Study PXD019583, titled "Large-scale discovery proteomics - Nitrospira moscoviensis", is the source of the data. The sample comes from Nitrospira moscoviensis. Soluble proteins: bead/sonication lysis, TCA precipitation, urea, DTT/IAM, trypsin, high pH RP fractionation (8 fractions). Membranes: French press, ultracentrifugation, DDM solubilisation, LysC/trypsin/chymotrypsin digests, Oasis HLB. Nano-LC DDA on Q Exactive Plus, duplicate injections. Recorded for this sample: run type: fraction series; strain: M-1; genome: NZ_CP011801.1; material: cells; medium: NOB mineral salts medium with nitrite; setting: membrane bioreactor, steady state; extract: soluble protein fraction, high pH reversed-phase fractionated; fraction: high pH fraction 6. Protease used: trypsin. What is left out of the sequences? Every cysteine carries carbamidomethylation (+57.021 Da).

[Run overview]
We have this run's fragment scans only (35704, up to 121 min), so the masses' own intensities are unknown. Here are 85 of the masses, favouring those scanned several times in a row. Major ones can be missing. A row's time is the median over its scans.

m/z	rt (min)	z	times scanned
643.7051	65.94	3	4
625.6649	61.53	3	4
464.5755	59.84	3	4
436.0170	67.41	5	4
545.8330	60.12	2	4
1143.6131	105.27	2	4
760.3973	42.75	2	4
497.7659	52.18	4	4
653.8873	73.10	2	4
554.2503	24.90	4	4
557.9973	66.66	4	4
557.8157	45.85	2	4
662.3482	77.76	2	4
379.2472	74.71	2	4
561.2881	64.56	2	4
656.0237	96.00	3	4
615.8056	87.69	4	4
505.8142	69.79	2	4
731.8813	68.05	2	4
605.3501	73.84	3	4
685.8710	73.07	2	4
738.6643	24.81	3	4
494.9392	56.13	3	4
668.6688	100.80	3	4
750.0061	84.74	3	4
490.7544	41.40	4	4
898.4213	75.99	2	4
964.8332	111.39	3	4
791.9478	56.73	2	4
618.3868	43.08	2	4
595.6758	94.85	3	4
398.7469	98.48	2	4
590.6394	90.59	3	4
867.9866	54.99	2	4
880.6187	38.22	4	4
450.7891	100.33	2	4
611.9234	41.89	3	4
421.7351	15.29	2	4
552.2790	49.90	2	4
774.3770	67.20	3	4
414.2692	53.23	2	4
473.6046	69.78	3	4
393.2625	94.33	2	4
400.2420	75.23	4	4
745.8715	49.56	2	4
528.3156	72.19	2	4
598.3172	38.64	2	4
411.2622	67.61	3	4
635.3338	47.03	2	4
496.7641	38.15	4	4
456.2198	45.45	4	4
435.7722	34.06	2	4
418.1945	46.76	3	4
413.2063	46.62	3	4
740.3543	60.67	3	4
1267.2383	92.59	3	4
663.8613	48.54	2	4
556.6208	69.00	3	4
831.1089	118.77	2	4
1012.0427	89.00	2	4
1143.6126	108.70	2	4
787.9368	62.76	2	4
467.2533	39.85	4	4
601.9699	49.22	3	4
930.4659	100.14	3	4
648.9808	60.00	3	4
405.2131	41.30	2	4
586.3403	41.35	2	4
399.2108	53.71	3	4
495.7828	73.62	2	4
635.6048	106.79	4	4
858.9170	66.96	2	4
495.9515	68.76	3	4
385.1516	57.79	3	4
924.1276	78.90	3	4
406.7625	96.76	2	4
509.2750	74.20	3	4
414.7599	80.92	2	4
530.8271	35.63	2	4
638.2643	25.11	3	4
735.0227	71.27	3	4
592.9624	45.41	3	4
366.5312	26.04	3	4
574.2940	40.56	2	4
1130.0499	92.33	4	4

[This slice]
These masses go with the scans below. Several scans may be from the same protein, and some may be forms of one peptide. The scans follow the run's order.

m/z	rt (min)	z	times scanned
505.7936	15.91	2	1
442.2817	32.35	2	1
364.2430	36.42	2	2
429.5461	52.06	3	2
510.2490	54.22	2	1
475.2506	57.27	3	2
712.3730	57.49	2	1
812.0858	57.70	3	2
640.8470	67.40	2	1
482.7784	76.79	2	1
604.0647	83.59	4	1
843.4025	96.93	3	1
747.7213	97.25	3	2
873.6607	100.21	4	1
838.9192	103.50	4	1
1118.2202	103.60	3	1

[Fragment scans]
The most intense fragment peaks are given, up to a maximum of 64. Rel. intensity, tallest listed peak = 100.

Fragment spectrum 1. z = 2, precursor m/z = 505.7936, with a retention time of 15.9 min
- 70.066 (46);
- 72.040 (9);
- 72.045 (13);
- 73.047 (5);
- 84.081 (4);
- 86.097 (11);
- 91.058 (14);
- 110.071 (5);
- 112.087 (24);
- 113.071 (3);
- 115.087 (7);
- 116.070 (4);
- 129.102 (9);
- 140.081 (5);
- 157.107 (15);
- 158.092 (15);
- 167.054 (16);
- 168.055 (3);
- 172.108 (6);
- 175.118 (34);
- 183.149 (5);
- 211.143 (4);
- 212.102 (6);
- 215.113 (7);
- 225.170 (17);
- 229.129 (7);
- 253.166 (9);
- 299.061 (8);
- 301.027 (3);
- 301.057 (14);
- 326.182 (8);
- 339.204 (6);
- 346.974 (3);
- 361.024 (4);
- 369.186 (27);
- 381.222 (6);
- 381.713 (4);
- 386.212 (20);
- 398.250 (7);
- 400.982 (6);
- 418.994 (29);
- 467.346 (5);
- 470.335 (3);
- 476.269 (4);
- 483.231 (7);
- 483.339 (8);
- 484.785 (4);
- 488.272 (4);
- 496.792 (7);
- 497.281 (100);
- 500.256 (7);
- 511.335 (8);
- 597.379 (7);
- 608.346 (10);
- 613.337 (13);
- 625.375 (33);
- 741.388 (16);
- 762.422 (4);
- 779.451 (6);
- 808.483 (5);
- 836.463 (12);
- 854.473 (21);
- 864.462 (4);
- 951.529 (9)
Possible peptides:
#1 RLQINPGGR | 0.99
Source protein: Putative helicase (NITMOv2_3787, A0A0K2GGT4)
Fragment assignments:
- 70.066 (46) (immonium P);
- 72.040 (9) (?);
- 72.045 (13) (?);
- 73.047 (5) (?);
- 84.081 (4) (?);
- 86.097 (11) (immonium L/I);
- 91.058 (14) (?);
- 110.071 (5) (?);
- 112.087 (24) (immonium R-NH3);
- 113.071 (3) (?);
- 115.087 (7) (?);
- 116.070 (4) (?);
- 129.102 (9) (?);
- 140.081 (5) (?);
- 157.107 (15) (y1-H2O);
- 158.092 (15) (y1-NH3);
- 167.054 (16) (?);
- 168.055 (3) (?);
- 172.108 (6) (?);
- 175.118 (34) (y1);
- 183.149 (5) (?);
- 211.143 (4) (?);
- 212.102 (6) (int. NP);
- 215.113 (7) (y2-NH3);
- 225.170 (17) (?);
- 229.129 (7) (?);
- 253.166 (9) (b2-NH3);
- 299.061 (8) (?);
- 301.027 (3) (?);
- 301.057 (14) (?);
- 326.182 (8) (?);
- 339.204 (6) (?);
- 346.974 (3) (?);
- 361.024 (4) (?);
- 369.186 (27) (y4-NH3);
- 381.222 (6) (b3-NH3);
- 381.713 (4) (b7-NH3 2+);
- 386.212 (20) (y4);
- 398.250 (7) (b3);
- 400.982 (6) (?);
- 418.994 (29) (?);
- 467.346 (5) (?);
- 470.335 (3) (?);
- 476.269 (4) (?);
- 483.231 (7) (y5-NH3);
- 483.339 (8) (a4);
- 484.785 (4) (?);
- 488.272 (4) (?);
- 496.792 (7) (parent-H2O 2+);
- 497.281 (100) (parent-NH3 2+);
- 500.256 (7) (y5);
- 511.335 (8) (b4);
- 597.379 (7) (a5);
- 608.346 (10) (b5-NH3);
- 613.337 (13) (y6);
- 625.375 (33) (b5);
- 741.388 (16) (y7);
- 762.422 (4) (b7-NH3);
- 779.451 (6) (b7);
- 808.483 (5) (?);
- 836.463 (12) (b8);
- 854.473 (21) (y8);
- 864.462 (4) (?);
- 951.529 (9) (?)

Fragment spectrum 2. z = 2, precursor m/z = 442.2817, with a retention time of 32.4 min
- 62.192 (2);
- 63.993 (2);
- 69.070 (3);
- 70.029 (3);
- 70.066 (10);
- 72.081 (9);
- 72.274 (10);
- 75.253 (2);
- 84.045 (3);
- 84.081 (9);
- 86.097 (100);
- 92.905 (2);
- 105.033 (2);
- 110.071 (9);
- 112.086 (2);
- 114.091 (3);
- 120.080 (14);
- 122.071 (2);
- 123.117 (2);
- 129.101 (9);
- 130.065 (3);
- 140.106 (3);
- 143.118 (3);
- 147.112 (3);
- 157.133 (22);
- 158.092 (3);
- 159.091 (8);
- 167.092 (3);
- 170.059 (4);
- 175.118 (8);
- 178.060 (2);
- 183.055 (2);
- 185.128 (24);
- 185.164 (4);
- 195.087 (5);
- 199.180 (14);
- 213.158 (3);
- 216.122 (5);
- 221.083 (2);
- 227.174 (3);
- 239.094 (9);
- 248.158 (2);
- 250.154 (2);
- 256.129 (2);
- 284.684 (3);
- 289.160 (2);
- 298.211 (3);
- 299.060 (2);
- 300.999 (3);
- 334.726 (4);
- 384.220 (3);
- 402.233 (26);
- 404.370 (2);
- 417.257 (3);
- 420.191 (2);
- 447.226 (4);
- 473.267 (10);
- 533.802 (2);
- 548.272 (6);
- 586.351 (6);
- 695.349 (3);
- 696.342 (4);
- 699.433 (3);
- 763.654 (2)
Possible peptides:
#1 ALIIAPGTK | 0.99
Source protein: Putative helicase (NITMOv2_3787, A0A0K2GGT4)
Fragment assignments:
- 62.192 (2) (?);
- 63.993 (2) (?);
- 69.070 (3) (?);
- 70.029 (3) (?);
- 70.066 (10) (immonium P);
- 72.081 (9) (?);
- 72.274 (10) (?);
- 75.253 (2) (?);
- 84.045 (3) (?);
- 84.081 (9) (immonium K-NH3);
- 86.097 (100) (immonium L/I);
- 92.905 (2) (?);
- 105.033 (2) (?);
- 110.071 (9) (?);
- 112.086 (2) (?);
- 114.091 (3) (?);
- 120.080 (14) (?);
- 122.071 (2) (?);
- 123.117 (2) (?);
- 129.101 (9) (y1-H2O);
- 130.065 (3) (?);
- 140.106 (3) (?);
- 143.118 (3) (?);
- 147.112 (3) (y1);
- 157.133 (22) (a2);
- 158.092 (3) (?);
- 159.091 (8) (?);
- 167.092 (3) (?);
- 170.059 (4) (?);
- 175.118 (8) (?);
- 178.060 (2) (?);
- 183.055 (2) (?);
- 185.128 (24) (b2);
- 185.164 (4) (?);
- 195.087 (5) (?);
- 199.180 (14) (int. LI-CO);
- 213.158 (3) (?);
- 216.122 (5) (?);
- 221.083 (2) (?);
- 227.174 (3) (int. LI);
- 239.094 (9) (?);
- 248.158 (2) (y2);
- 250.154 (2) (?);
- 256.129 (2) (int. PGT);
- 284.684 (3) (?);
- 289.160 (2) (?);
- 298.211 (3) (b3);
- 299.060 (2) (?);
- 300.999 (3) (?);
- 334.726 (4) (?);
- 384.220 (3) (y4-H2O);
- 402.233 (26) (y4);
- 404.370 (2) (?);
- 417.257 (3) (?);
- 420.191 (2) (?);
- 447.226 (4) (?);
- 473.267 (10) (y5);
- 533.802 (2) (?);
- 548.272 (6) (?);
- 586.351 (6) (y6);
- 695.349 (3) (?);
- 696.342 (4) (?);
- 699.433 (3) (y7);
- 763.654 (2) (?)

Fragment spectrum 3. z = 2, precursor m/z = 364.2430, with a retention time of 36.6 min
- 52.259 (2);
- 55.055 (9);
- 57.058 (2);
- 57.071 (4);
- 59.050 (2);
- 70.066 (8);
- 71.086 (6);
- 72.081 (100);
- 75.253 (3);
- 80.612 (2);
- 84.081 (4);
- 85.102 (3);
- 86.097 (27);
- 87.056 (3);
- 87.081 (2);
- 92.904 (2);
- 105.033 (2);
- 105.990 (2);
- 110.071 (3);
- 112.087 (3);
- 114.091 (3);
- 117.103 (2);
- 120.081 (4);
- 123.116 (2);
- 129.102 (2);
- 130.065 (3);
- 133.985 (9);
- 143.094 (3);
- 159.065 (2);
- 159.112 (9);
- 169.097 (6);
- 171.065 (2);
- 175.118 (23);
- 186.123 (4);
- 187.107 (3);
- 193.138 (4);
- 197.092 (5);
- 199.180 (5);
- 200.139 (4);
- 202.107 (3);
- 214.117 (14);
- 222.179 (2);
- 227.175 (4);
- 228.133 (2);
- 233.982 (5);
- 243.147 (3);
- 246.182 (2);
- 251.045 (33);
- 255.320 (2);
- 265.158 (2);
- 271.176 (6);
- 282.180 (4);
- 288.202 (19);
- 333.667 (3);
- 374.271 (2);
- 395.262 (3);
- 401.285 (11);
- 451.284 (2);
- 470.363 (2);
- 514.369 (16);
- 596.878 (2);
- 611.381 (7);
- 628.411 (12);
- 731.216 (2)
Possible peptides: no confident match

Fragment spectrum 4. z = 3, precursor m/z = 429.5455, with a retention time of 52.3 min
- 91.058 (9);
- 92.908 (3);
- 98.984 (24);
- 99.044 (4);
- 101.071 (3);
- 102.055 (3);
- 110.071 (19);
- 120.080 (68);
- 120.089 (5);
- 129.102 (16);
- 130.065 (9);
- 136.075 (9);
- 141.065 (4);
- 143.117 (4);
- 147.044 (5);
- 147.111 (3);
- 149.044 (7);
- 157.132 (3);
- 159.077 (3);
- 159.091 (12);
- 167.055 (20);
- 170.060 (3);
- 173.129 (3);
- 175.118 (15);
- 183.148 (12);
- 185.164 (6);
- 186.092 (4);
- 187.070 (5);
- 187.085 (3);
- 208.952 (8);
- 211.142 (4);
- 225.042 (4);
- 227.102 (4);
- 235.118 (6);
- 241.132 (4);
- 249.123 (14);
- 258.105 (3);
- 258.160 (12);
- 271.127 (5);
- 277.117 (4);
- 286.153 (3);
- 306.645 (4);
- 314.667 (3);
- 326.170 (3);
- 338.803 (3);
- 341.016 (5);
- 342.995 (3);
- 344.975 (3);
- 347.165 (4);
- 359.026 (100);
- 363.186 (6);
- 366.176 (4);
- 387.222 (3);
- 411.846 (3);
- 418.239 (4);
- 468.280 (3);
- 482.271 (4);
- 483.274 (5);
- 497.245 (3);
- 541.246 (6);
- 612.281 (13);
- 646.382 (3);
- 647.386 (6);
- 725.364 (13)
Possible peptides:
#1 FEWVLAGHGDR | 0.99
Source protein: Metallo-beta-lactamase superfamily hydrolase (NITMOv2_0029, A0A0K2G6B3)
Fragment assignments:
- 91.058 (9) (?);
- 92.908 (3) (?);
- 98.984 (24) (?);
- 99.044 (4) (?);
- 101.071 (3) (?);
- 102.055 (3) (immonium E);
- 110.071 (19) (immonium H);
- 120.080 (68) (immonium F);
- 120.089 (5) (?);
- 129.102 (16) (?);
- 130.065 (9) (?);
- 136.075 (9) (?);
- 141.065 (4) (?);
- 143.117 (4) (?);
- 147.044 (5) (?);
- 147.111 (3) (?);
- 149.044 (7) (?);
- 157.132 (3) (?);
- 159.077 (3) (?);
- 159.091 (12) (immonium W);
- 167.055 (20) (?);
- 170.060 (3) (?);
- 173.129 (3) (?);
- 175.118 (15) (y1);
- 183.148 (12) (?);
- 185.164 (6) (?);
- 186.092 (4) (?);
- 187.070 (5) (?);
- 187.085 (3) (?);
- 208.952 (8) (?);
- 211.142 (4) (?);
- 225.042 (4) (?);
- 227.102 (4) (?);
- 235.118 (6) (?);
- 241.132 (4) (?);
- 249.123 (14) (a2);
- 258.105 (3) (?);
- 258.160 (12) (?);
- 271.127 (5) (y5 2+);
- 277.117 (4) (b2);
- 286.153 (3) (?);
- 306.645 (4) (y6 2+);
- 314.667 (3) (?);
- 326.170 (3) (?);
- 338.803 (3) (?);
- 341.016 (5) (?);
- 342.995 (3) (?);
- 344.975 (3) (?);
- 347.165 (4) (y3);
- 359.026 (100) (?);
- 363.186 (6) (y7 2+);
- 366.176 (4) (?);
- 387.222 (3) (?);
- 411.846 (3) (?);
- 418.239 (4) (?);
- 468.280 (3) (?);
- 482.271 (4) (?);
- 483.274 (5) (?);
- 497.245 (3) (y9-NH3 2+);
- 541.246 (6) (y5);
- 612.281 (13) (y6);
- 646.382 (3) (?);
- 647.386 (6) (?);
- 725.364 (13) (y7)

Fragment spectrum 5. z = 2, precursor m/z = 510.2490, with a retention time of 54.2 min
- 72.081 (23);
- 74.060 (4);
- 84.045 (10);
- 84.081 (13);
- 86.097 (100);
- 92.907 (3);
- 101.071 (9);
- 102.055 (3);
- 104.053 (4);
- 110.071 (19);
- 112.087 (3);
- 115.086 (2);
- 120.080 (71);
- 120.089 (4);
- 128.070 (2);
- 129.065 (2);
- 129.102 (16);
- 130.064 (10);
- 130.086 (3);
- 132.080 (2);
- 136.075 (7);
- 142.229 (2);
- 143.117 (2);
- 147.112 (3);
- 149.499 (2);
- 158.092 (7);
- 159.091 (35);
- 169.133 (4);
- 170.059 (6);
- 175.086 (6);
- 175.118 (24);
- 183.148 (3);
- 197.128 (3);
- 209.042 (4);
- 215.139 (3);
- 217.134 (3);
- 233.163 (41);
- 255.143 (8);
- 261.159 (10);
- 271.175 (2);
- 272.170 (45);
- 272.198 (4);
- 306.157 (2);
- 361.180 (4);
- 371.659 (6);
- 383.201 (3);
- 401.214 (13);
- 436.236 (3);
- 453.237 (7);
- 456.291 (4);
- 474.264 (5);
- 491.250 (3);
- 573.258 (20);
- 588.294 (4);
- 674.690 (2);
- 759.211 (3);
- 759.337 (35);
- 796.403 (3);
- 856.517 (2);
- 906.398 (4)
Possible peptides:
#1 LFWGDEPR | 0.99
Source protein: J domain-containing protein (NITMOv2_1030, A0A0K2G918)
Fragment assignments:
- 72.081 (23) (?);
- 74.060 (4) (?);
- 84.045 (10) (immonium E-H2O);
- 84.081 (13) (?);
- 86.097 (100) (immonium L/I);
- 92.907 (3) (?);
- 101.071 (9) (?);
- 102.055 (3) (immonium E);
- 104.053 (4) (?);
- 110.071 (19) (?);
- 112.087 (3) (immonium R-NH3);
- 115.086 (2) (?);
- 120.080 (71) (immonium F);
- 120.089 (4) (?);
- 128.070 (2) (?);
- 129.065 (2) (?);
- 129.102 (16) (?);
- 130.064 (10) (?);
- 130.086 (3) (?);
- 132.080 (2) (?);
- 136.075 (7) (?);
- 142.229 (2) (?);
- 143.117 (2) (?);
- 147.112 (3) (?);
- 149.499 (2) (?);
- 158.092 (7) (y1-NH3);
- 159.091 (35) (immonium W);
- 169.133 (4) (?);
- 170.059 (6) (?);
- 175.086 (6) (?);
- 175.118 (24) (y1);
- 183.148 (3) (?);
- 197.128 (3) (?);
- 209.042 (4) (?);
- 215.139 (3) (?);
- 217.134 (3) (?);
- 233.163 (41) (a2);
- 255.143 (8) (y2-NH3);
- 261.159 (10) (b2);
- 271.175 (2) (?);
- 272.170 (45) (y2);
- 272.198 (4) (?);
- 306.157 (2) (?);
- 361.180 (4) (?);
- 371.659 (6) (y6-NH3 2+);
- 383.201 (3) (y3-H2O);
- 401.214 (13) (y3);
- 436.236 (3) (?);
- 453.237 (7) (?);
- 456.291 (4) (?);
- 474.264 (5) (?);
- 491.250 (3) (?);
- 573.258 (20) (y5);
- 588.294 (4) (?);
- 674.690 (2) (?);
- 759.211 (3) (?);
- 759.337 (35) (y6);
- 796.403 (3) (?);
- 856.517 (2) (?);
- 906.398 (4) (y7)

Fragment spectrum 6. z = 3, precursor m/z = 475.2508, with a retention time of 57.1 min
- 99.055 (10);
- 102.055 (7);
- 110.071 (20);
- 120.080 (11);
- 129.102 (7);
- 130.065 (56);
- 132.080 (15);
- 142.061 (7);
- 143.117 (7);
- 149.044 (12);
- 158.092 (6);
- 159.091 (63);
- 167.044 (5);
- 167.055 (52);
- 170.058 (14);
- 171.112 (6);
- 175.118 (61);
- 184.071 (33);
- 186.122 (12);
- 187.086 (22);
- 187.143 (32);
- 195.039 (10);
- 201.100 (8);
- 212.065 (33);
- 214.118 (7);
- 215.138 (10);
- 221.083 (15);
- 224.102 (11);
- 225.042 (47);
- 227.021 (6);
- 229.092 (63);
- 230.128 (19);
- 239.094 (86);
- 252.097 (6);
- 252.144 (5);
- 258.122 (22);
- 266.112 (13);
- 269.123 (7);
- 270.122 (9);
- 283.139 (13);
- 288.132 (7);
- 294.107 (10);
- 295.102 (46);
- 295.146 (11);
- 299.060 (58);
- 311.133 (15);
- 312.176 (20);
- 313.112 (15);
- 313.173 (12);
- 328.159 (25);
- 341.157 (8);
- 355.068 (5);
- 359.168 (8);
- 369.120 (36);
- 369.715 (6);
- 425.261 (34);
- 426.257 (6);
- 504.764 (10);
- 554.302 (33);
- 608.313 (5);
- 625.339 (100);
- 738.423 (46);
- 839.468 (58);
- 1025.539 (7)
Possible peptides:
#1 NNVAWTIAELHR | 0.99
Source protein: Putative helicase (NITMOv2_3787, A0A0K2GGT4)
Fragment assignments:
- 99.055 (10) (?);
- 102.055 (7) (immonium E);
- 110.071 (20) (immonium H);
- 120.080 (11) (?);
- 129.102 (7) (?);
- 130.065 (56) (?);
- 132.080 (15) (?);
- 142.061 (7) (?);
- 143.117 (7) (int. VA-CO);
- 149.044 (12) (?);
- 158.092 (6) (y1-NH3);
- 159.091 (63) (immonium W);
- 167.044 (5) (?);
- 167.055 (52) (?);
- 170.058 (14) (?);
- 171.112 (6) (int. VA);
- 175.118 (61) (y1);
- 184.071 (33) (?);
- 186.122 (12) (int. NV-CO);
- 187.086 (22) (?);
- 187.143 (32) (int. TI-CO);
- 195.039 (10) (?);
- 201.100 (8) (a2);
- 212.065 (33) (b2-NH3);
- 214.118 (7) (int. NV);
- 215.138 (10) (int. TI);
- 221.083 (15) (?);
- 224.102 (11) (?);
- 225.042 (47) (?);
- 227.021 (6) (?);
- 229.092 (63) (b2);
- 230.128 (19) (int. AW-CO);
- 239.094 (86) (?);
- 252.097 (6) (?);
- 252.144 (5) (?);
- 258.122 (22) (int. AW);
- 266.112 (13) (?);
- 269.123 (7) (?);
- 270.122 (9) (int. WT-H2O);
- 283.139 (13) (?);
- 288.132 (7) (int. WT);
- 294.107 (10) (?);
- 295.102 (46) (?);
- 295.146 (11) (?);
- 299.060 (58) (?);
- 311.133 (15) (b3-NH3);
- 312.176 (20) (y2);
- 313.112 (15) (?);
- 313.173 (12) (y5 2+);
- 328.159 (25) (b3);
- 341.157 (8) (int. AWT-H2O);
- 355.068 (5) (?);
- 359.168 (8) (int. AWT);
- 369.120 (36) (?);
- 369.715 (6) (y6 2+);
- 425.261 (34) (y3);
- 426.257 (6) (?);
- 504.764 (10) (y8-NH3 2+);
- 554.302 (33) (y4);
- 608.313 (5) (y5-NH3);
- 625.339 (100) (y5);
- 738.423 (46) (y6);
- 839.468 (58) (y7);
- 1025.539 (7) (y8)

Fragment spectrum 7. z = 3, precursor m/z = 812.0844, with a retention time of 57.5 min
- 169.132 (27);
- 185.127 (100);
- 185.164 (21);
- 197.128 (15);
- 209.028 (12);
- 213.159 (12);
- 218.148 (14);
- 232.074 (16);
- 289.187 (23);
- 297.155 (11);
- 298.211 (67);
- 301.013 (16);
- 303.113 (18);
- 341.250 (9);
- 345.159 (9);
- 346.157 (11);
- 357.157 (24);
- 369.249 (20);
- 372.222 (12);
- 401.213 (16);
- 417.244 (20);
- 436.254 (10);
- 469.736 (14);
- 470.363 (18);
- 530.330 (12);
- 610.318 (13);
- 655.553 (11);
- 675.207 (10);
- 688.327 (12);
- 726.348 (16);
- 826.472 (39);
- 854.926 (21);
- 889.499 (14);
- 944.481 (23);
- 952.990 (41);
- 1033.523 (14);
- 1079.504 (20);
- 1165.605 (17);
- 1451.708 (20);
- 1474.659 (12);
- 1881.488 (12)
Possible peptides:
#1 ALLACPVGSIGTEHSNPAQLQAAK at M+1 | 0.90
Source protein: Metallo-beta-lactamase superfamily hydrolase (NITMOv2_0029, A0A0K2G6B3)
Fragment assignments:
- 169.132 (27) (int. PV-CO);
- 185.127 (100) (b2);
- 185.164 (21) (?);
- 197.128 (15) (int. PV);
- 209.028 (12) (?);
- 213.159 (12) (?);
- 218.148 (14) (y2);
- 232.074 (16) (int. AC);
- 289.187 (23) (y3);
- 297.155 (11) (int. PAQ);
- 298.211 (67) (b3);
- 301.013 (16) (?);
- 303.113 (18) (?);
- 341.250 (9) (a4);
- 345.159 (9) (int. LAC);
- 346.157 (11) (?);
- 357.157 (24) (int. CPV);
- 369.249 (20) (b4);
- 372.222 (12) (?);
- 401.213 (16) (?);
- 417.244 (20) (y4);
- 436.254 (10) (?);
- 469.736 (14) (?);
- 470.363 (18) (?);
- 530.330 (12) (y5);
- 610.318 (13) (?);
- 655.553 (11) (?);
- 675.207 (10) (?);
- 688.327 (12) (?);
- 726.348 (16) (?);
- 826.472 (39) (y8);
- 854.926 (21) (y17 2+);
- 889.499 (14) (?);
- 944.481 (23) (y19-NH3 2+);
- 952.990 (41) (y19 2+);
- 1033.523 (14) (?);
- 1079.504 (20) (?);
- 1165.605 (17) (?);
- 1451.708 (20) (y14);
- 1474.659 (12) (?);
- 1881.488 (12) (?)

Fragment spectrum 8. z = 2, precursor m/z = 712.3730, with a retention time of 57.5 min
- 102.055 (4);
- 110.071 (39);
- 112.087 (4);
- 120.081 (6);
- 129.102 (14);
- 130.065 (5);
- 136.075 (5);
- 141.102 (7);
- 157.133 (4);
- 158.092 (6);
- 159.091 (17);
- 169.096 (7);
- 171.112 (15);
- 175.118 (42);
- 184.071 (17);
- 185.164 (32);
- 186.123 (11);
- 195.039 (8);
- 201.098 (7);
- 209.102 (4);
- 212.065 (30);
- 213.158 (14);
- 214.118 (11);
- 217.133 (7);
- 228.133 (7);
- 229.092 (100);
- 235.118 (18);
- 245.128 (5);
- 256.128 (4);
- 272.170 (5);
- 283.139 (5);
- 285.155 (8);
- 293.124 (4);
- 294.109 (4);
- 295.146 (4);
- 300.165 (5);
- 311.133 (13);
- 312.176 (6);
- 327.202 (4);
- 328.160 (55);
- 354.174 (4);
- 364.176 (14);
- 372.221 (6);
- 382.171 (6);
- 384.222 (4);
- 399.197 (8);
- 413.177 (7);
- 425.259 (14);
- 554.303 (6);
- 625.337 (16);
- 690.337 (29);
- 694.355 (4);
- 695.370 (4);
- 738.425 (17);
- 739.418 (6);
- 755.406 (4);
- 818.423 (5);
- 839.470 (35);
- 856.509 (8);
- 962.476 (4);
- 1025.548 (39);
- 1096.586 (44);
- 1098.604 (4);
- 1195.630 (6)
The same neutral mass as scan 6, in a different charge state and at about the same time. The peaks in common include that scan's y1, y2, y3, y4, y5, y6, y7 and y8.
Possible peptides:
#1 NNVAWTIAELHR | 0.99
Source protein: Putative helicase (NITMOv2_3787, A0A0K2GGT4)
Fragment assignments:
- 102.055 (4) (immonium E);
- 110.071 (39) (immonium H);
- 112.087 (4) (immonium R-NH3);
- 120.081 (6) (?);
- 129.102 (14) (?);
- 130.065 (5) (?);
- 136.075 (5) (?);
- 141.102 (7) (?);
- 157.133 (4) (?);
- 158.092 (6) (y1-NH3);
- 159.091 (17) (immonium W);
- 169.096 (7) (?);
- 171.112 (15) (int. VA);
- 175.118 (42) (y1);
- 184.071 (17) (?);
- 185.164 (32) (?);
- 186.123 (11) (int. NV-CO);
- 195.039 (8) (?);
- 201.098 (7) (a2);
- 209.102 (4) (?);
- 212.065 (30) (b2-NH3);
- 213.158 (14) (?);
- 214.118 (11) (int. NV);
- 217.133 (7) (?);
- 228.133 (7) (?);
- 229.092 (100) (b2);
- 235.118 (18) (?);
- 245.128 (5) (?);
- 256.128 (4) (?);
- 272.170 (5) (?);
- 283.139 (5) (?);
- 285.155 (8) (int. NVA);
- 293.124 (4) (?);
- 294.109 (4) (?);
- 295.146 (4) (?);
- 300.165 (5) (a3);
- 311.133 (13) (b3-NH3);
- 312.176 (6) (y2);
- 327.202 (4) (?);
- 328.160 (55) (b3);
- 354.174 (4) (?);
- 364.176 (14) (?);
- 372.221 (6) (?);
- 382.171 (6) (b4-NH3);
- 384.222 (4) (?);
- 399.197 (8) (b4);
- 413.177 (7) (?);
- 425.259 (14) (y3);
- 554.303 (6) (y4);
- 625.337 (16) (y5);
- 690.337 (29) (?);
- 694.355 (4) (?);
- 695.370 (4) (?);
- 738.425 (17) (y6);
- 739.418 (6) (?);
- 755.406 (4) (?);
- 818.423 (5) (?);
- 839.470 (35) (y7);
- 856.509 (8) (?);
- 962.476 (4) (?);
- 1025.548 (39) (y8);
- 1096.586 (44) (y9);
- 1098.604 (4) (?);
- 1195.630 (6) (?)

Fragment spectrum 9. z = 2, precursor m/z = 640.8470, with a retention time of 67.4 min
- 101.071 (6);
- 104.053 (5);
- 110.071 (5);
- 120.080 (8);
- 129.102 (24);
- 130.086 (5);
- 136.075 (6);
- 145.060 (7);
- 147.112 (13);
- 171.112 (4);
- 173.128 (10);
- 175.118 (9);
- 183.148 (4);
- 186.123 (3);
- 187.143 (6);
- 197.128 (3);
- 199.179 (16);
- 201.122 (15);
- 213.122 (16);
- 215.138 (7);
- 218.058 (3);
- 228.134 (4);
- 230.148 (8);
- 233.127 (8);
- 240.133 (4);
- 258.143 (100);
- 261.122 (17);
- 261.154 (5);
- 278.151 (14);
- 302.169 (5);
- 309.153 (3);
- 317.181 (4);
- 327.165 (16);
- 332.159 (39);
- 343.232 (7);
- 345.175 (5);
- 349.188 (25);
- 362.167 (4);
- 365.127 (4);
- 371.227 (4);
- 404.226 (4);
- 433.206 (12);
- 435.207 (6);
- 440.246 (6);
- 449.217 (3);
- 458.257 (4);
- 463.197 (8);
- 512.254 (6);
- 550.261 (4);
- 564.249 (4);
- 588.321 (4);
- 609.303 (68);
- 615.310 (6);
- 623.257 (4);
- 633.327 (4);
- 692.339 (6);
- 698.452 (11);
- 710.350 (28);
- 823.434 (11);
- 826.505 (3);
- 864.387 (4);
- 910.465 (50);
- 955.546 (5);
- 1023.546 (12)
Possible peptides:
#1 SGLISITPYAMK | 0.99
Source protein: Putative helicase (NITMOv2_3787, A0A0K2GGT4)
Fragment assignments:
- 101.071 (6) (?);
- 104.053 (5) (immonium M);
- 110.071 (5) (?);
- 120.080 (8) (?);
- 129.102 (24) (y1-H2O);
- 130.086 (5) (y1-NH3);
- 136.075 (6) (immonium Y);
- 145.060 (7) (b2);
- 147.112 (13) (y1);
- 171.112 (4) (int. GL);
- 173.128 (10) (int. IS-CO);
- 175.118 (9) (?);
- 183.148 (4) (?);
- 186.123 (3) (?);
- 187.143 (6) (int. IT-CO);
- 197.128 (3) (int. IT-H2O);
- 199.179 (16) (?);
- 201.122 (15) (int. IS);
- 213.122 (16) (?);
- 215.138 (7) (int. IT);
- 218.058 (3) (?);
- 228.134 (4) (?);
- 230.148 (8) (a3);
- 233.127 (8) (?);
- 240.133 (4) (b3-H2O);
- 258.143 (100) (b3);
- 261.122 (17) (y2-NH3);
- 261.154 (5) (?);
- 278.151 (14) (y2);
- 302.169 (5) (int. SIT);
- 309.153 (3) (?);
- 317.181 (4) (?);
- 327.165 (16) (?);
- 332.159 (39) (y3-NH3);
- 343.232 (7) (a4);
- 345.175 (5) (?);
- 349.188 (25) (y3);
- 362.167 (4) (int. TPY);
- 365.127 (4) (?);
- 371.227 (4) (b4);
- 404.226 (4) (?);
- 433.206 (12) (int. TPYA);
- 435.207 (6) (?);
- 440.246 (6) (b5-H2O);
- 449.217 (3) (?);
- 458.257 (4) (b5);
- 463.197 (8) (int. PYAM);
- 512.254 (6) (y4);
- 550.261 (4) (?);
- 564.249 (4) (?);
- 588.321 (4) (y11-H2O 2+);
- 609.303 (68) (y5);
- 615.310 (6) (?);
- 623.257 (4) (?);
- 633.327 (4) (?);
- 692.339 (6) (y6-H2O);
- 698.452 (11) (?);
- 710.350 (28) (y6);
- 823.434 (11) (y7);
- 826.505 (3) (?);
- 864.387 (4) (?);
- 910.465 (50) (y8);
- 955.546 (5) (?);
- 1023.546 (12) (y9)
Looks chimeric with: FKQPILNVLDAQTGMNK, 3+, precursor 639.68. Ions: 261.154 y2; 404.226 b3; 449.217 y4; 550.261 y5; 864.387 y8

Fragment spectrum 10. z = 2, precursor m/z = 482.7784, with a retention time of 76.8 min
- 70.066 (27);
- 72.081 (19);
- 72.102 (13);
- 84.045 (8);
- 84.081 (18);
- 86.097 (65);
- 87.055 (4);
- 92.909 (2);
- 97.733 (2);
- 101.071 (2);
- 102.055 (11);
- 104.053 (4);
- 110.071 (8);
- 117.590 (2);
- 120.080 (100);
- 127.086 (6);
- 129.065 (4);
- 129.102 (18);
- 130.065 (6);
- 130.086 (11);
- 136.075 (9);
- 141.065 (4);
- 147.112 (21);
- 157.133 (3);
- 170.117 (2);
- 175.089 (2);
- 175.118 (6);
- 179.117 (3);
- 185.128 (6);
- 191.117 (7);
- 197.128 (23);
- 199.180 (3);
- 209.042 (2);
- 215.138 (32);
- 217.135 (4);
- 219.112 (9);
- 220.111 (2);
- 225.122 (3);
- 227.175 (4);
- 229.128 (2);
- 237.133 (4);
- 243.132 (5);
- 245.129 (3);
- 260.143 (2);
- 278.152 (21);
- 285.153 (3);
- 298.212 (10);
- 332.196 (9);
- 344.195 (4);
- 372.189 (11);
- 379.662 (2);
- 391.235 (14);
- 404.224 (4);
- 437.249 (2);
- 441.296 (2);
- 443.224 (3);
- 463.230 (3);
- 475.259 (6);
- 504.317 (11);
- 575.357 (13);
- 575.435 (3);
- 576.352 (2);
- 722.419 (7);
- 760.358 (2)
Possible peptides:
#1 ELFAILMK | 0.99
Source protein: J domain-containing protein (NITMOv2_1030, A0A0K2G918)
Fragment assignments:
- 70.066 (27) (?);
- 72.081 (19) (?);
- 72.102 (13) (?);
- 84.045 (8) (immonium E-H2O);
- 84.081 (18) (immonium K-NH3);
- 86.097 (65) (immonium L/I);
- 87.055 (4) (?);
- 92.909 (2) (?);
- 97.733 (2) (?);
- 101.071 (2) (?);
- 102.055 (11) (a1);
- 104.053 (4) (immonium M);
- 110.071 (8) (?);
- 117.590 (2) (?);
- 120.080 (100) (immonium F);
- 127.086 (6) (?);
- 129.065 (4) (?);
- 129.102 (18) (y1-H2O);
- 130.065 (6) (?);
- 130.086 (11) (y1-NH3);
- 136.075 (9) (?);
- 141.065 (4) (?);
- 147.112 (21) (y1);
- 157.133 (3) (int. AI-CO);
- 170.117 (2) (?);
- 175.089 (2) (?);
- 175.118 (6) (?);
- 179.117 (3) (?);
- 185.128 (6) (int. AI);
- 191.117 (7) (int. FA-CO);
- 197.128 (23) (?);
- 199.180 (3) (int. IL-CO);
- 209.042 (2) (?);
- 215.138 (32) (a2);
- 217.135 (4) (int. LM-CO);
- 219.112 (9) (int. FA);
- 220.111 (2) (?);
- 225.122 (3) (b2-H2O);
- 227.175 (4) (int. IL);
- 229.128 (2) (?);
- 237.133 (4) (?);
- 243.132 (5) (b2);
- 245.129 (3) (int. LM);
- 260.143 (2) (y2-H2O);
- 278.152 (21) (y2);
- 285.153 (3) (?);
- 298.212 (10) (int. AIL);
- 332.196 (9) (int. LFA);
- 344.195 (4) (?);
- 372.189 (11) (b3-H2O);
- 379.662 (2) (?);
- 391.235 (14) (y3);
- 404.224 (4) (?);
- 437.249 (2) (?);
- 441.296 (2) (?);
- 443.224 (3) (b4-H2O);
- 463.230 (3) (?);
- 475.259 (6) (?);
- 504.317 (11) (y4);
- 575.357 (13) (y5);
- 575.435 (3) (?);
- 576.352 (2) (?);
- 722.419 (7) (y6);
- 760.358 (2) (?)

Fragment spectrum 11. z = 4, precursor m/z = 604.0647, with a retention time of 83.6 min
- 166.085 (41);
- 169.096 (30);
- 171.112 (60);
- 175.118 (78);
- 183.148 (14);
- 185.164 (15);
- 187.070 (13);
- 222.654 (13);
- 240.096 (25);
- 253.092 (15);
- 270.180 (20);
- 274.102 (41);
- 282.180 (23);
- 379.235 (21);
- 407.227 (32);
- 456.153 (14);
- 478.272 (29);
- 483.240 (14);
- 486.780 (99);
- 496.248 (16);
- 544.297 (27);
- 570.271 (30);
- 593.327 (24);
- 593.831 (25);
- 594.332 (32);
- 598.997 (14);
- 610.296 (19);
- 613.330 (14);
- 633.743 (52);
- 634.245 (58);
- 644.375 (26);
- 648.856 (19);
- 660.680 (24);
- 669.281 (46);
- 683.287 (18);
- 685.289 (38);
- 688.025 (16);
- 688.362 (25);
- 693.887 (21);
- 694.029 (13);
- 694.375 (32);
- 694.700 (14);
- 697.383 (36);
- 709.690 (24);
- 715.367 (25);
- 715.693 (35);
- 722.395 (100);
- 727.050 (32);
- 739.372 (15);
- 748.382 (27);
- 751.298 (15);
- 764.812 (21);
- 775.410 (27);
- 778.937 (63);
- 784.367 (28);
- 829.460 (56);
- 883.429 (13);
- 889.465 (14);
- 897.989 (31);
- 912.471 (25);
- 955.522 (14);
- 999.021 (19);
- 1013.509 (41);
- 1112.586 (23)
Possible peptides:
#1 GIVM(ox)SDHTLGSIVDQSIAELRR | 0.99
Source protein: Putative helicase (NITMOv2_3787, A0A0K2GGT4)
Fragment assignments:
- 166.085 (41) (?);
- 169.096 (30) (?);
- 171.112 (60) (b2);
- 175.118 (78) (y1);
- 183.148 (14) (?);
- 185.164 (15) (?);
- 187.070 (13) (?);
- 222.654 (13) (y3 2+);
- 240.096 (25) (?);
- 253.092 (15) (int. DH);
- 270.180 (20) (b3);
- 274.102 (41) (?);
- 282.180 (23) (?);
- 379.235 (21) (y6 2+);
- 407.227 (32) (?);
- 456.153 (14) (?);
- 478.272 (29) (y8-NH3 2+);
- 483.240 (14) (?);
- 486.780 (99) (y8 2+);
- 496.248 (16) (?);
- 544.297 (27) (y9 2+);
- 570.271 (30) (?);
- 593.327 (24) (?);
- 593.831 (25) (y10 2+);
- 594.332 (32) (y10 2+ iso1);
- 598.997 (14) (y16 3+);
- 610.296 (19) (?);
- 613.330 (14) (?);
- 633.743 (52) (?);
- 634.245 (58) (?);
- 644.375 (26) (y5);
- 648.856 (19) (?);
- 660.680 (24) (?);
- 669.281 (46) (?);
- 683.287 (18) (?);
- 685.289 (38) (?);
- 688.025 (16) (?);
- 688.362 (25) (?);
- 693.887 (21) (y12 2+);
- 694.029 (13) (?);
- 694.375 (32) (?);
- 694.700 (14) (?);
- 697.383 (36) (?);
- 709.690 (24) (?);
- 715.367 (25) (y19 3+);
- 715.693 (35) (?);
- 722.395 (100) (y13 2+);
- 727.050 (32) (?);
- 739.372 (15) (?);
- 748.382 (27) (y20 3+);
- 751.298 (15) (?);
- 764.812 (21) (?);
- 775.410 (27) (?);
- 778.937 (63) (y14 2+);
- 784.367 (28) (?);
- 829.460 (56) (y15 2+);
- 883.429 (13) (?);
- 889.465 (14) (?);
- 897.989 (31) (y16 2+);
- 912.471 (25) (?);
- 955.522 (14) (?);
- 999.021 (19) (y18 2+);
- 1013.509 (41) (?);
- 1112.586 (23) (?)

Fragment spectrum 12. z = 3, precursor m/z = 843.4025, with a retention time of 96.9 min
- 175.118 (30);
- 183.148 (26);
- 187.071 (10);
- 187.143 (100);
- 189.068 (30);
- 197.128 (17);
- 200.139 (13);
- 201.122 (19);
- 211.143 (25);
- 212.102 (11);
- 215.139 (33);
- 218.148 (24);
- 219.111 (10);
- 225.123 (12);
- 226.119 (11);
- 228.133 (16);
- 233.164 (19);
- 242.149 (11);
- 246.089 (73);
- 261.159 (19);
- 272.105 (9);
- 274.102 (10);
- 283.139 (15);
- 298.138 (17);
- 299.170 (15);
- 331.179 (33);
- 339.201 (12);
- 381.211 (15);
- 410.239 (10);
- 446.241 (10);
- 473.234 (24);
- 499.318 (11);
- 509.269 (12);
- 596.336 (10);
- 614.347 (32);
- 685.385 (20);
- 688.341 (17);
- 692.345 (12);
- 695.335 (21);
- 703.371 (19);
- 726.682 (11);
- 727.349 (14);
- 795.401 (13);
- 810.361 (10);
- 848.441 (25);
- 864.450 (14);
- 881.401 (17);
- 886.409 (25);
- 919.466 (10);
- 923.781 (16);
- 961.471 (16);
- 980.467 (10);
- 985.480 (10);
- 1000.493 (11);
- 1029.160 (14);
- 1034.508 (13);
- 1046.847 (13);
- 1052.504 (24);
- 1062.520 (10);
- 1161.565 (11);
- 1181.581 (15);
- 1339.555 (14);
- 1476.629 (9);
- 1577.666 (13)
Possible peptides:
#1 MGGLAFIFLTHEDDVADADQYAK at M+1 | 0.90
Source protein: Metallo-beta-lactamase superfamily hydrolase (NITMOv2_0029, A0A0K2G6B3)
Fragment assignments:
- 175.118 (30) (?);
- 183.148 (26) (?);
- 187.071 (10) (?);
- 187.143 (100) (?);
- 189.068 (30) (b2);
- 197.128 (17) (?);
- 200.139 (13) (y2-H2O);
- 201.122 (19) (y2-NH3);
- 211.143 (25) (?);
- 212.102 (11) (?);
- 215.139 (33) (?);
- 218.148 (24) (y2);
- 219.111 (10) (?);
- 225.123 (12) (?);
- 226.119 (11) (?);
- 228.133 (16) (int. GGL);
- 233.164 (19) (?);
- 242.149 (11) (int. GLA);
- 246.089 (73) (b3);
- 261.159 (19) (?);
- 272.105 (9) (?);
- 274.102 (10) (?);
- 283.139 (15) (?);
- 298.138 (17) (?);
- 299.170 (15) (int. GGLA);
- 331.179 (33) (?);
- 339.201 (12) (?);
- 381.211 (15) (y3);
- 410.239 (10) (?);
- 446.241 (10) (?);
- 473.234 (24) (?);
- 499.318 (11) (?);
- 509.269 (12) (y4);
- 596.336 (10) (?);
- 614.347 (32) (?);
- 685.385 (20) (?);
- 688.341 (17) (?);
- 692.345 (12) (?);
- 695.335 (21) (y6);
- 703.371 (19) (?);
- 726.682 (11) (?);
- 727.349 (14) (?);
- 795.401 (13) (?);
- 810.361 (10) (y7);
- 848.441 (25) (?);
- 864.450 (14) (?);
- 881.401 (17) (y8);
- 886.409 (25) (?);
- 919.466 (10) (?);
- 923.781 (16) (?);
- 961.471 (16) (?);
- 980.467 (10) (y9);
- 985.480 (10) (?);
- 1000.493 (11) (?);
- 1029.160 (14) (?);
- 1034.508 (13) (?);
- 1046.847 (13) (?);
- 1052.504 (24) (?);
- 1062.520 (10) (?);
- 1161.565 (11) (?);
- 1181.581 (15) (?);
- 1339.555 (14) (y12);
- 1476.629 (9) (y13);
- 1577.666 (13) (y14)

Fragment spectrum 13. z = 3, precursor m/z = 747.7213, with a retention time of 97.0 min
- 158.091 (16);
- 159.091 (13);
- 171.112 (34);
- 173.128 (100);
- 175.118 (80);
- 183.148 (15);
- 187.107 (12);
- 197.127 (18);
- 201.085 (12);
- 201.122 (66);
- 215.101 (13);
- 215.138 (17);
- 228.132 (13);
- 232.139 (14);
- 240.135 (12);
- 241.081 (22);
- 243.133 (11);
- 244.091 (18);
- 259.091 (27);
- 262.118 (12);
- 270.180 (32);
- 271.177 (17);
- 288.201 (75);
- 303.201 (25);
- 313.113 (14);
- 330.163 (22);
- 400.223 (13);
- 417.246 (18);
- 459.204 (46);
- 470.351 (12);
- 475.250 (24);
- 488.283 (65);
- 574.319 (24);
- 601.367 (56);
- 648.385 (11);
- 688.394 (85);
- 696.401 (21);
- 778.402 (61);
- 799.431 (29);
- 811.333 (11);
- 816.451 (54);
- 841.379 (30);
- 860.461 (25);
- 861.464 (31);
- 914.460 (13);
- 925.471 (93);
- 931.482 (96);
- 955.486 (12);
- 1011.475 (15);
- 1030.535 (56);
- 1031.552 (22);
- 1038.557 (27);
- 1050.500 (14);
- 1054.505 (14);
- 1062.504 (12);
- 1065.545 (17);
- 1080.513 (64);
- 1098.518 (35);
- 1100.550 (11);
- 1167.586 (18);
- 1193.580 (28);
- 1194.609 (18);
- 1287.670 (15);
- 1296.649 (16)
Compared with scan 11, the neutral mass is about 172.09 Da lighter. Shared peaks include scan 11's b2, b3 and y1.
Possible peptides:
#1 GIVMSDHTLGSIVDQSIAELR | 0.99
Source protein: Putative helicase (NITMOv2_3787, A0A0K2GGT4)
Fragment assignments:
- 158.091 (16) (y1-NH3);
- 159.091 (13) (?);
- 171.112 (34) (b2);
- 173.128 (100) (int. SI-CO);
- 175.118 (80) (y1);
- 183.148 (15) (?);
- 187.107 (12) (int. VD-CO);
- 197.127 (18) (int. TL-H2O);
- 201.085 (12) (int. AE);
- 201.122 (66) (int. SI);
- 215.101 (13) (int. VD);
- 215.138 (17) (int. TL);
- 228.132 (13) (?);
- 232.139 (14) (?);
- 240.135 (12) (?);
- 241.081 (22) (?);
- 243.133 (11) (int. EL);
- 244.091 (18) (int. DQ);
- 259.091 (27) (?);
- 262.118 (12) (?);
- 270.180 (32) (b3);
- 271.177 (17) (y2-NH3);
- 288.201 (75) (y2);
- 303.201 (25) (?);
- 313.113 (14) (?);
- 330.163 (22) (?);
- 400.223 (13) (y3-NH3);
- 417.246 (18) (y3);
- 459.204 (46) (?);
- 470.351 (12) (?);
- 475.250 (24) (?);
- 488.283 (65) (y4);
- 574.319 (24) (?);
- 601.367 (56) (y5);
- 648.385 (11) (?);
- 688.394 (85) (y6);
- 696.401 (21) (?);
- 778.402 (61) (?);
- 799.431 (29) (y7-NH3);
- 811.333 (11) (?);
- 816.451 (54) (y7);
- 841.379 (30) (b8);
- 860.461 (25) (?);
- 861.464 (31) (?);
- 914.460 (13) (y8-NH3);
- 925.471 (93) (?);
- 931.482 (96) (y8);
- 955.486 (12) (?);
- 1011.475 (15) (b10);
- 1030.535 (56) (y9);
- 1031.552 (22) (?);
- 1038.557 (27) (?);
- 1050.500 (14) (?);
- 1054.505 (14) (?);
- 1062.504 (12) (?);
- 1065.545 (17) (?);
- 1080.513 (64) (b11-H2O);
- 1098.518 (35) (b11);
- 1100.550 (11) (?);
- 1167.586 (18) (?);
- 1193.580 (28) (b12-H2O);
- 1194.609 (18) (?);
- 1287.670 (15) (y12);
- 1296.649 (16) (?)

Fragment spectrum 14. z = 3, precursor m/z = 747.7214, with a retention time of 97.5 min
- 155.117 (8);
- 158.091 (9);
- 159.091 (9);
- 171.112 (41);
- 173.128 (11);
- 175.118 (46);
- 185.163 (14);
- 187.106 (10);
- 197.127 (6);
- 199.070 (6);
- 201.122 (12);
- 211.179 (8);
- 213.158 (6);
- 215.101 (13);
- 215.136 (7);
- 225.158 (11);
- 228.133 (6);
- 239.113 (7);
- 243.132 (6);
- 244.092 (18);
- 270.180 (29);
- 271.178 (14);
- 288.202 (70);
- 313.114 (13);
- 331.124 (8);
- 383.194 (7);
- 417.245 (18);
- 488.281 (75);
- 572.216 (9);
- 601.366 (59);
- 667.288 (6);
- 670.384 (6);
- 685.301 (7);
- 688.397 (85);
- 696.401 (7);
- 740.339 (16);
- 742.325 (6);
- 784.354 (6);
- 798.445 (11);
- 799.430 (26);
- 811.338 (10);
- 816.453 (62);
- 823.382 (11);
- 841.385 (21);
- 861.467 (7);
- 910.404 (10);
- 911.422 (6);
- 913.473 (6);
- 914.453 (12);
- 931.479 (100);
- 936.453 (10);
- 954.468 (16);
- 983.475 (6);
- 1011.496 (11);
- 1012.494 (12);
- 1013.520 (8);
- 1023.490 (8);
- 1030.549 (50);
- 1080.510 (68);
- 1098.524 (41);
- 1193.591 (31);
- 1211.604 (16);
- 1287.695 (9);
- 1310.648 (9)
The same precursor as scan 13 and at about the same time. The peaks in common include scan 13's y3, y4, y5, y6, y7, y8, y9 and y12.
Possible peptides:
#1 GIVMSDHTLGSIVDQSIAELR | 0.99
Source protein: Putative helicase (NITMOv2_3787, A0A0K2GGT4)
Fragment assignments:
- 155.117 (8) (?);
- 158.091 (9) (y1-NH3);
- 159.091 (9) (?);
- 171.112 (41) (b2);
- 173.128 (11) (int. SI-CO);
- 175.118 (46) (y1);
- 185.163 (14) (int. IV-CO);
- 187.106 (10) (int. VD-CO);
- 197.127 (6) (int. TL-H2O);
- 199.070 (6) (?);
- 201.122 (12) (int. SI);
- 211.179 (8) (?);
- 213.158 (6) (int. IV);
- 215.101 (13) (int. VD);
- 215.136 (7) (int. TL);
- 225.158 (11) (?);
- 228.133 (6) (?);
- 239.113 (7) (int. HT);
- 243.132 (6) (int. EL);
- 244.092 (18) (int. DQ);
- 270.180 (29) (b3);
- 271.178 (14) (y2-NH3);
- 288.202 (70) (y2);
- 313.114 (13) (int. DQS-H2O);
- 331.124 (8) (int. DQS);
- 383.194 (7) (?);
- 417.245 (18) (y3);
- 488.281 (75) (y4);
- 572.216 (9) (?);
- 601.366 (59) (y5);
- 667.288 (6) (?);
- 670.384 (6) (y6-H2O);
- 685.301 (7) (?);
- 688.397 (85) (y6);
- 696.401 (7) (?);
- 740.339 (16) (b7);
- 742.325 (6) (?);
- 784.354 (6) (?);
- 798.445 (11) (y7-H2O);
- 799.430 (26) (y7-NH3);
- 811.338 (10) (?);
- 816.453 (62) (y7);
- 823.382 (11) (b8-H2O);
- 841.385 (21) (b8);
- 861.467 (7) (?);
- 910.404 (10) (?);
- 911.422 (6) (?);
- 913.473 (6) (y8-H2O);
- 914.453 (12) (y8-NH3);
- 931.479 (100) (y8);
- 936.453 (10) (b9-H2O);
- 954.468 (16) (b9);
- 983.475 (6) (?);
- 1011.496 (11) (b10);
- 1012.494 (12) (b10 iso1);
- 1013.520 (8) (y9-NH3);
- 1023.490 (8) (?);
- 1030.549 (50) (y9);
- 1080.510 (68) (b11-H2O);
- 1098.524 (41) (b11);
- 1193.591 (31) (b12-H2O);
- 1211.604 (16) (b12);
- 1287.695 (9) (y12);
- 1310.648 (9) (?)

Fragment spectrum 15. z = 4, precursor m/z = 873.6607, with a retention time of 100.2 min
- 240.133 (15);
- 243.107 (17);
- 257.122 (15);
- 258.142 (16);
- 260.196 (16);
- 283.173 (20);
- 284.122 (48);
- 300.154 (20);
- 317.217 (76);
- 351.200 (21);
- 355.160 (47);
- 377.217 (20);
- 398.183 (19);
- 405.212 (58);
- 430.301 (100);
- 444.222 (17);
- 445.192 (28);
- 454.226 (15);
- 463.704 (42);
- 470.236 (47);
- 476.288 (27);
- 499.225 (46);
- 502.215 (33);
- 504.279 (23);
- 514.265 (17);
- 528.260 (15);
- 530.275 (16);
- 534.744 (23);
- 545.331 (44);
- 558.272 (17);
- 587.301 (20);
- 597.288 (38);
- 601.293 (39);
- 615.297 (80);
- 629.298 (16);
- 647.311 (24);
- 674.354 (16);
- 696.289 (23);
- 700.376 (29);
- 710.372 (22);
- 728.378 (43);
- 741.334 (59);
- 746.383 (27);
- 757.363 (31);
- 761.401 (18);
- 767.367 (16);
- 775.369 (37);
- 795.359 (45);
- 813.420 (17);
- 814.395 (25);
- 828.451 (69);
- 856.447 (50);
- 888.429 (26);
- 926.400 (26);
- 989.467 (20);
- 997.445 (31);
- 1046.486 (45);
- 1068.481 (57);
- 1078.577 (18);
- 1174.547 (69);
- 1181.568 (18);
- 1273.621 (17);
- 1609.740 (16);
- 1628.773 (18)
Possible peptides:
#1 HVSEQDVMAALDNAAGGPVPEGAVGAGTGMVSYGFK at M+2 | 0.95
Source protein: Peptidase S58 (dmpA, A0A0K2G6X3)
Fragment assignments:
- 240.133 (15) (?);
- 243.107 (17) (?);
- 257.122 (15) (int. NAA);
- 258.142 (16) (?);
- 260.196 (16) (?);
- 283.173 (20) (?);
- 284.122 (48) (int. PEG);
- 300.154 (20) (int. ALD);
- 317.217 (76) (?);
- 351.200 (21) (y3);
- 355.160 (47) (int. PEGA);
- 377.217 (20) (?);
- 398.183 (19) (b7 2+);
- 405.212 (58) (?);
- 430.301 (100) (?);
- 444.222 (17) (?);
- 445.192 (28) (?);
- 454.226 (15) (int. PEGAV);
- 463.704 (42) (b8 2+);
- 470.236 (47) (?);
- 476.288 (27) (?);
- 499.225 (46) (b9 2+);
- 502.215 (33) (?);
- 504.279 (23) (?);
- 514.265 (17) (y4);
- 528.260 (15) (?);
- 530.275 (16) (?);
- 534.744 (23) (b10 2+);
- 545.331 (44) (?);
- 558.272 (17) (?);
- 587.301 (20) (?);
- 597.288 (38) (?);
- 601.293 (39) (y5);
- 615.297 (80) (?);
- 629.298 (16) (?);
- 647.311 (24) (?);
- 674.354 (16) (?);
- 696.289 (23) (b6);
- 700.376 (29) (y6);
- 710.372 (22) (?);
- 728.378 (43) (?);
- 741.334 (59) (b14 2+);
- 746.383 (27) (?);
- 757.363 (31) (y16-NH3 2+);
- 761.401 (18) (?);
- 767.367 (16) (a7);
- 775.369 (37) (?);
- 795.359 (45) (b7);
- 813.420 (17) (?);
- 814.395 (25) (y17 2+);
- 828.451 (69) (?);
- 856.447 (50) (?);
- 888.429 (26) (y8);
- 926.400 (26) (b8);
- 989.467 (20) (y9);
- 997.445 (31) (b9);
- 1046.486 (45) (y10);
- 1068.481 (57) (b10);
- 1078.577 (18) (?);
- 1174.547 (69) (y12);
- 1181.568 (18) (b11);
- 1273.621 (17) (y13);
- 1609.740 (16) (b16);
- 1628.773 (18) (?)

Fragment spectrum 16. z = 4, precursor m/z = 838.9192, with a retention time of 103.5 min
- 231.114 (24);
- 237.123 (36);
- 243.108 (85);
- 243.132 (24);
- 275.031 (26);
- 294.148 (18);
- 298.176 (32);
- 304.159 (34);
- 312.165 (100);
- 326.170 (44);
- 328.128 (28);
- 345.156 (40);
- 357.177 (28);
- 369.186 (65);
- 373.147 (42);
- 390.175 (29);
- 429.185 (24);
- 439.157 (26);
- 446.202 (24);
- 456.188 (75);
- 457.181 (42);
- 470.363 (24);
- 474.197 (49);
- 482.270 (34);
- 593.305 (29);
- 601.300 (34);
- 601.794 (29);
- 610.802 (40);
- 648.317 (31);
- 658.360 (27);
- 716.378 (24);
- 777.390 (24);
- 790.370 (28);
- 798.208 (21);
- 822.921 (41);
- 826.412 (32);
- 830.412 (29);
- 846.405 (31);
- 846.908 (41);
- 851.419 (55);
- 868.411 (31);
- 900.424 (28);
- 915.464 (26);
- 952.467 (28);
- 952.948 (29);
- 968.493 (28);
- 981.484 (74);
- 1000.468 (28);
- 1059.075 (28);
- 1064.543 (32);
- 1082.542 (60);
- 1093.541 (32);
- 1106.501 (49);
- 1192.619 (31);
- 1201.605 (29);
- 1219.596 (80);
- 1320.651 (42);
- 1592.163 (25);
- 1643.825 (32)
Possible peptides:
#1 QNFTLDQLDQAHNALPDIVHTLEEQLGHGV | 0.90
Source protein: Putative helicase (NITMOv2_3787, A0A0K2GGT4)
Fragment assignments:
- 231.114 (24) (?);
- 237.123 (36) (?);
- 243.108 (85) (b2);
- 243.132 (24) (int. LE);
- 275.031 (26) (?);
- 294.148 (18) (?);
- 298.176 (32) (?);
- 304.159 (34) (?);
- 312.165 (100) (y3);
- 326.170 (44) (int. LPD);
- 328.128 (28) (?);
- 345.156 (40) (?);
- 357.177 (28) (int. LDQ);
- 369.186 (65) (y4);
- 373.147 (42) (b3-NH3);
- 390.175 (29) (b3);
- 429.185 (24) (?);
- 439.157 (26) (?);
- 446.202 (24) (?);
- 456.188 (75) (?);
- 457.181 (42) (?);
- 470.363 (24) (?);
- 474.197 (49) (b4-NH3);
- 482.270 (34) (y5);
- 593.305 (29) (y6-NH3);
- 601.300 (34) (y11-H2O 2+);
- 601.794 (29) (y11-NH3 2+);
- 610.802 (40) (?);
- 648.317 (31) (?);
- 658.360 (27) (?);
- 716.378 (24) (y13 2+);
- 777.390 (24) (?);
- 790.370 (28) (?);
- 798.208 (21) (?);
- 822.921 (41) (?);
- 826.412 (32) (?);
- 830.412 (29) (?);
- 846.405 (31) (b15-H2O 2+);
- 846.908 (41) (b15-H2O 2+ iso1);
- 851.419 (55) (?);
- 868.411 (31) (y8);
- 900.424 (28) (?);
- 915.464 (26) (?);
- 952.467 (28) (?);
- 952.948 (29) (?);
- 968.493 (28) (?);
- 981.484 (74) (y9);
- 1000.468 (28) (?);
- 1059.075 (28) (?);
- 1064.543 (32) (?);
- 1082.542 (60) (y10);
- 1093.541 (32) (?);
- 1106.501 (49) (?);
- 1192.619 (31) (?);
- 1201.605 (29) (?);
- 1219.596 (80) (y11);
- 1320.651 (42) (?);
- 1592.163 (25) (?);
- 1643.825 (32) (y15)

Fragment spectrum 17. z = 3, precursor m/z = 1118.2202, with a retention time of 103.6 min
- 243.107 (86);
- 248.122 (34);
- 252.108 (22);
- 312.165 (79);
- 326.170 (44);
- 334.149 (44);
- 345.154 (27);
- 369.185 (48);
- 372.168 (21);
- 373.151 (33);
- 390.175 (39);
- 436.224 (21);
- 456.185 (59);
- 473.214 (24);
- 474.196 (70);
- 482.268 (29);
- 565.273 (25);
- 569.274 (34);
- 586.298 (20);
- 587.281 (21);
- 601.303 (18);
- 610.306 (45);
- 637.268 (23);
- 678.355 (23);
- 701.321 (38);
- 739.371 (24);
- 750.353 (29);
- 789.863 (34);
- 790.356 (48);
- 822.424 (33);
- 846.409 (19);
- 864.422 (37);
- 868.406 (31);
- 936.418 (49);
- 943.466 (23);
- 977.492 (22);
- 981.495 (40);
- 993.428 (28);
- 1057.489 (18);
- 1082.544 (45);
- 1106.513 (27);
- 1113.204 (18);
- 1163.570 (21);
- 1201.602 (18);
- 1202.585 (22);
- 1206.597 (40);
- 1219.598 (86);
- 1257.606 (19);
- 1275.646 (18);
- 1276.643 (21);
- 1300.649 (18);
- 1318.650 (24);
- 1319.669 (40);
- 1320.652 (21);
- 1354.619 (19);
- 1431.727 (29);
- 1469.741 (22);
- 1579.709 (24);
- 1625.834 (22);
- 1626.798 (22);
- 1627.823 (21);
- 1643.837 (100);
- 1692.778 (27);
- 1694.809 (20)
The same neutral mass as scan 16, at another charge and at about the same time. The peaks in common include that scan's y3, y4, y5, y8, y9, y10, y11 and y15.
Possible peptides:
#1 QNFTLDQLDQAHNALPDIVHTLEEQLGHGV | 0.90
Source protein: Putative helicase (NITMOv2_3787, A0A0K2GGT4)
Fragment assignments:
- 243.107 (86) (b2);
- 248.122 (34) (?);
- 252.108 (22) (int. HN);
- 312.165 (79) (y3);
- 326.170 (44) (int. LPD);
- 334.149 (44) (?);
- 345.154 (27) (?);
- 369.185 (48) (y4);
- 372.168 (21) (b3-H2O);
- 373.151 (33) (b3-NH3);
- 390.175 (39) (b3);
- 436.224 (21) (?);
- 456.185 (59) (?);
- 473.214 (24) (b4-H2O);
- 474.196 (70) (b4-NH3);
- 482.268 (29) (y5);
- 565.273 (25) (?);
- 569.274 (34) (?);
- 586.298 (20) (b5-H2O);
- 587.281 (21) (b5-NH3);
- 601.303 (18) (y11-H2O 2+);
- 610.306 (45) (y11 2+);
- 637.268 (23) (?);
- 678.355 (23) (?);
- 701.321 (38) (b6-H2O);
- 739.371 (24) (y7);
- 750.353 (29) (?);
- 789.863 (34) (b14-H2O 2+);
- 790.356 (48) (b14-NH3 2+);
- 822.424 (33) (y15 2+);
- 846.409 (19) (b15-H2O 2+);
- 864.422 (37) (?);
- 868.406 (31) (y8);
- 936.418 (49) (?);
- 943.466 (23) (?);
- 977.492 (22) (?);
- 981.495 (40) (y9);
- 993.428 (28) (?);
- 1057.489 (18) (b9-H2O);
- 1082.544 (45) (y10);
- 1106.513 (27) (?);
- 1113.204 (18) (?);
- 1163.570 (21) (?);
- 1201.602 (18) (y11-H2O);
- 1202.585 (22) (y11-NH3);
- 1206.597 (40) (?);
- 1219.598 (86) (y11);
- 1257.606 (19) (?);
- 1275.646 (18) (?);
- 1276.643 (21) (?);
- 1300.649 (18) (y12-H2O);
- 1318.650 (24) (y12);
- 1319.669 (40) (?);
- 1320.652 (21) (?);
- 1354.619 (19) (?);
- 1431.727 (29) (y26 2+);
- 1469.741 (22) (?);
- 1579.709 (24) (b14-NH3);
- 1625.834 (22) (y15-H2O);
- 1626.798 (22) (y15-NH3);
- 1627.823 (21) (?);
- 1643.837 (100) (y15);
- 1692.778 (27) (b15-NH3);
- 1694.809 (20) (?)

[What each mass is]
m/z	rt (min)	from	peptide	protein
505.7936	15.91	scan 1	RLQINPGGR	Putative helicase (A0A0K2GGT4)
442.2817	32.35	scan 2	ALIIAPGTK	Putative helicase (A0A0K2GGT4)
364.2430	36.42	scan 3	unlabelled	-
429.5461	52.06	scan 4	FEWVLAGHGDR	Metallo-beta-lactamase superfamily hydrolase (A0A0K2G6B3)
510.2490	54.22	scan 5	LFWGDEPR	J domain-containing protein (A0A0K2G918)
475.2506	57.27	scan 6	NNVAWTIAELHR	Putative helicase (A0A0K2GGT4)
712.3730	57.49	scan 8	NNVAWTIAELHR	Putative helicase (A0A0K2GGT4)
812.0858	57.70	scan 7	ALLACPVGSIGTEHSNPAQLQAAK at M+1	Metallo-beta-lactamase superfamily hydrolase (A0A0K2G6B3)
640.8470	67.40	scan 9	SGLISITPYAMK	Putative helicase (A0A0K2GGT4)
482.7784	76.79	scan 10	ELFAILMK	J domain-containing protein (A0A0K2G918)
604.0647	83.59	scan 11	GIVM(ox)SDHTLGSIVDQSIAELRR	Putative helicase (A0A0K2GGT4)
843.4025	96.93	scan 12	MGGLAFIFLTHEDDVADADQYAK at M+1	Metallo-beta-lactamase superfamily hydrolase (A0A0K2G6B3)
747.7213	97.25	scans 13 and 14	GIVMSDHTLGSIVDQSIAELR	Putative helicase (A0A0K2GGT4)
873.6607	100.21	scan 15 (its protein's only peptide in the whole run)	HVSEQDVMAALDNAAGGPVPEGAVGAGTGMVSYGFK at M+2	dmpA (rests on one peptide)
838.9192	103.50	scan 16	QNFTLDQLDQAHNALPDIVHTLEEQLGHGV	Putative helicase (A0A0K2GGT4)
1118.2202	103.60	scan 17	QNFTLDQLDQAHNALPDIVHTLEEQLGHGV	Putative helicase (A0A0K2GGT4)

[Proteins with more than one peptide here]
- Scans 1, 2, 6, 8, 9, 11, 13, 14, 16 and 17: 7 peptides of Putative helicase (NITMOv2_3787, A0A0K2GGT4). These scans cover residues 50-61, 65-73, 254-275, 522-530, 539-550 and 564-593 of its 593 residues.
- Scans 4, 7 and 12: 3 peptides of Metallo-beta-lactamase superfamily hydrolase (NITMOv2_0029, A0A0K2G6B3). These scans cover residues 61-84, 138-160 and 257-267 of its 292 residues.
- Scans 5 and 10: 2 peptides of J domain-containing protein (NITMOv2_1030, A0A0K2G918). These scans cover residues 69-76 and 100-107 of its 212 residues.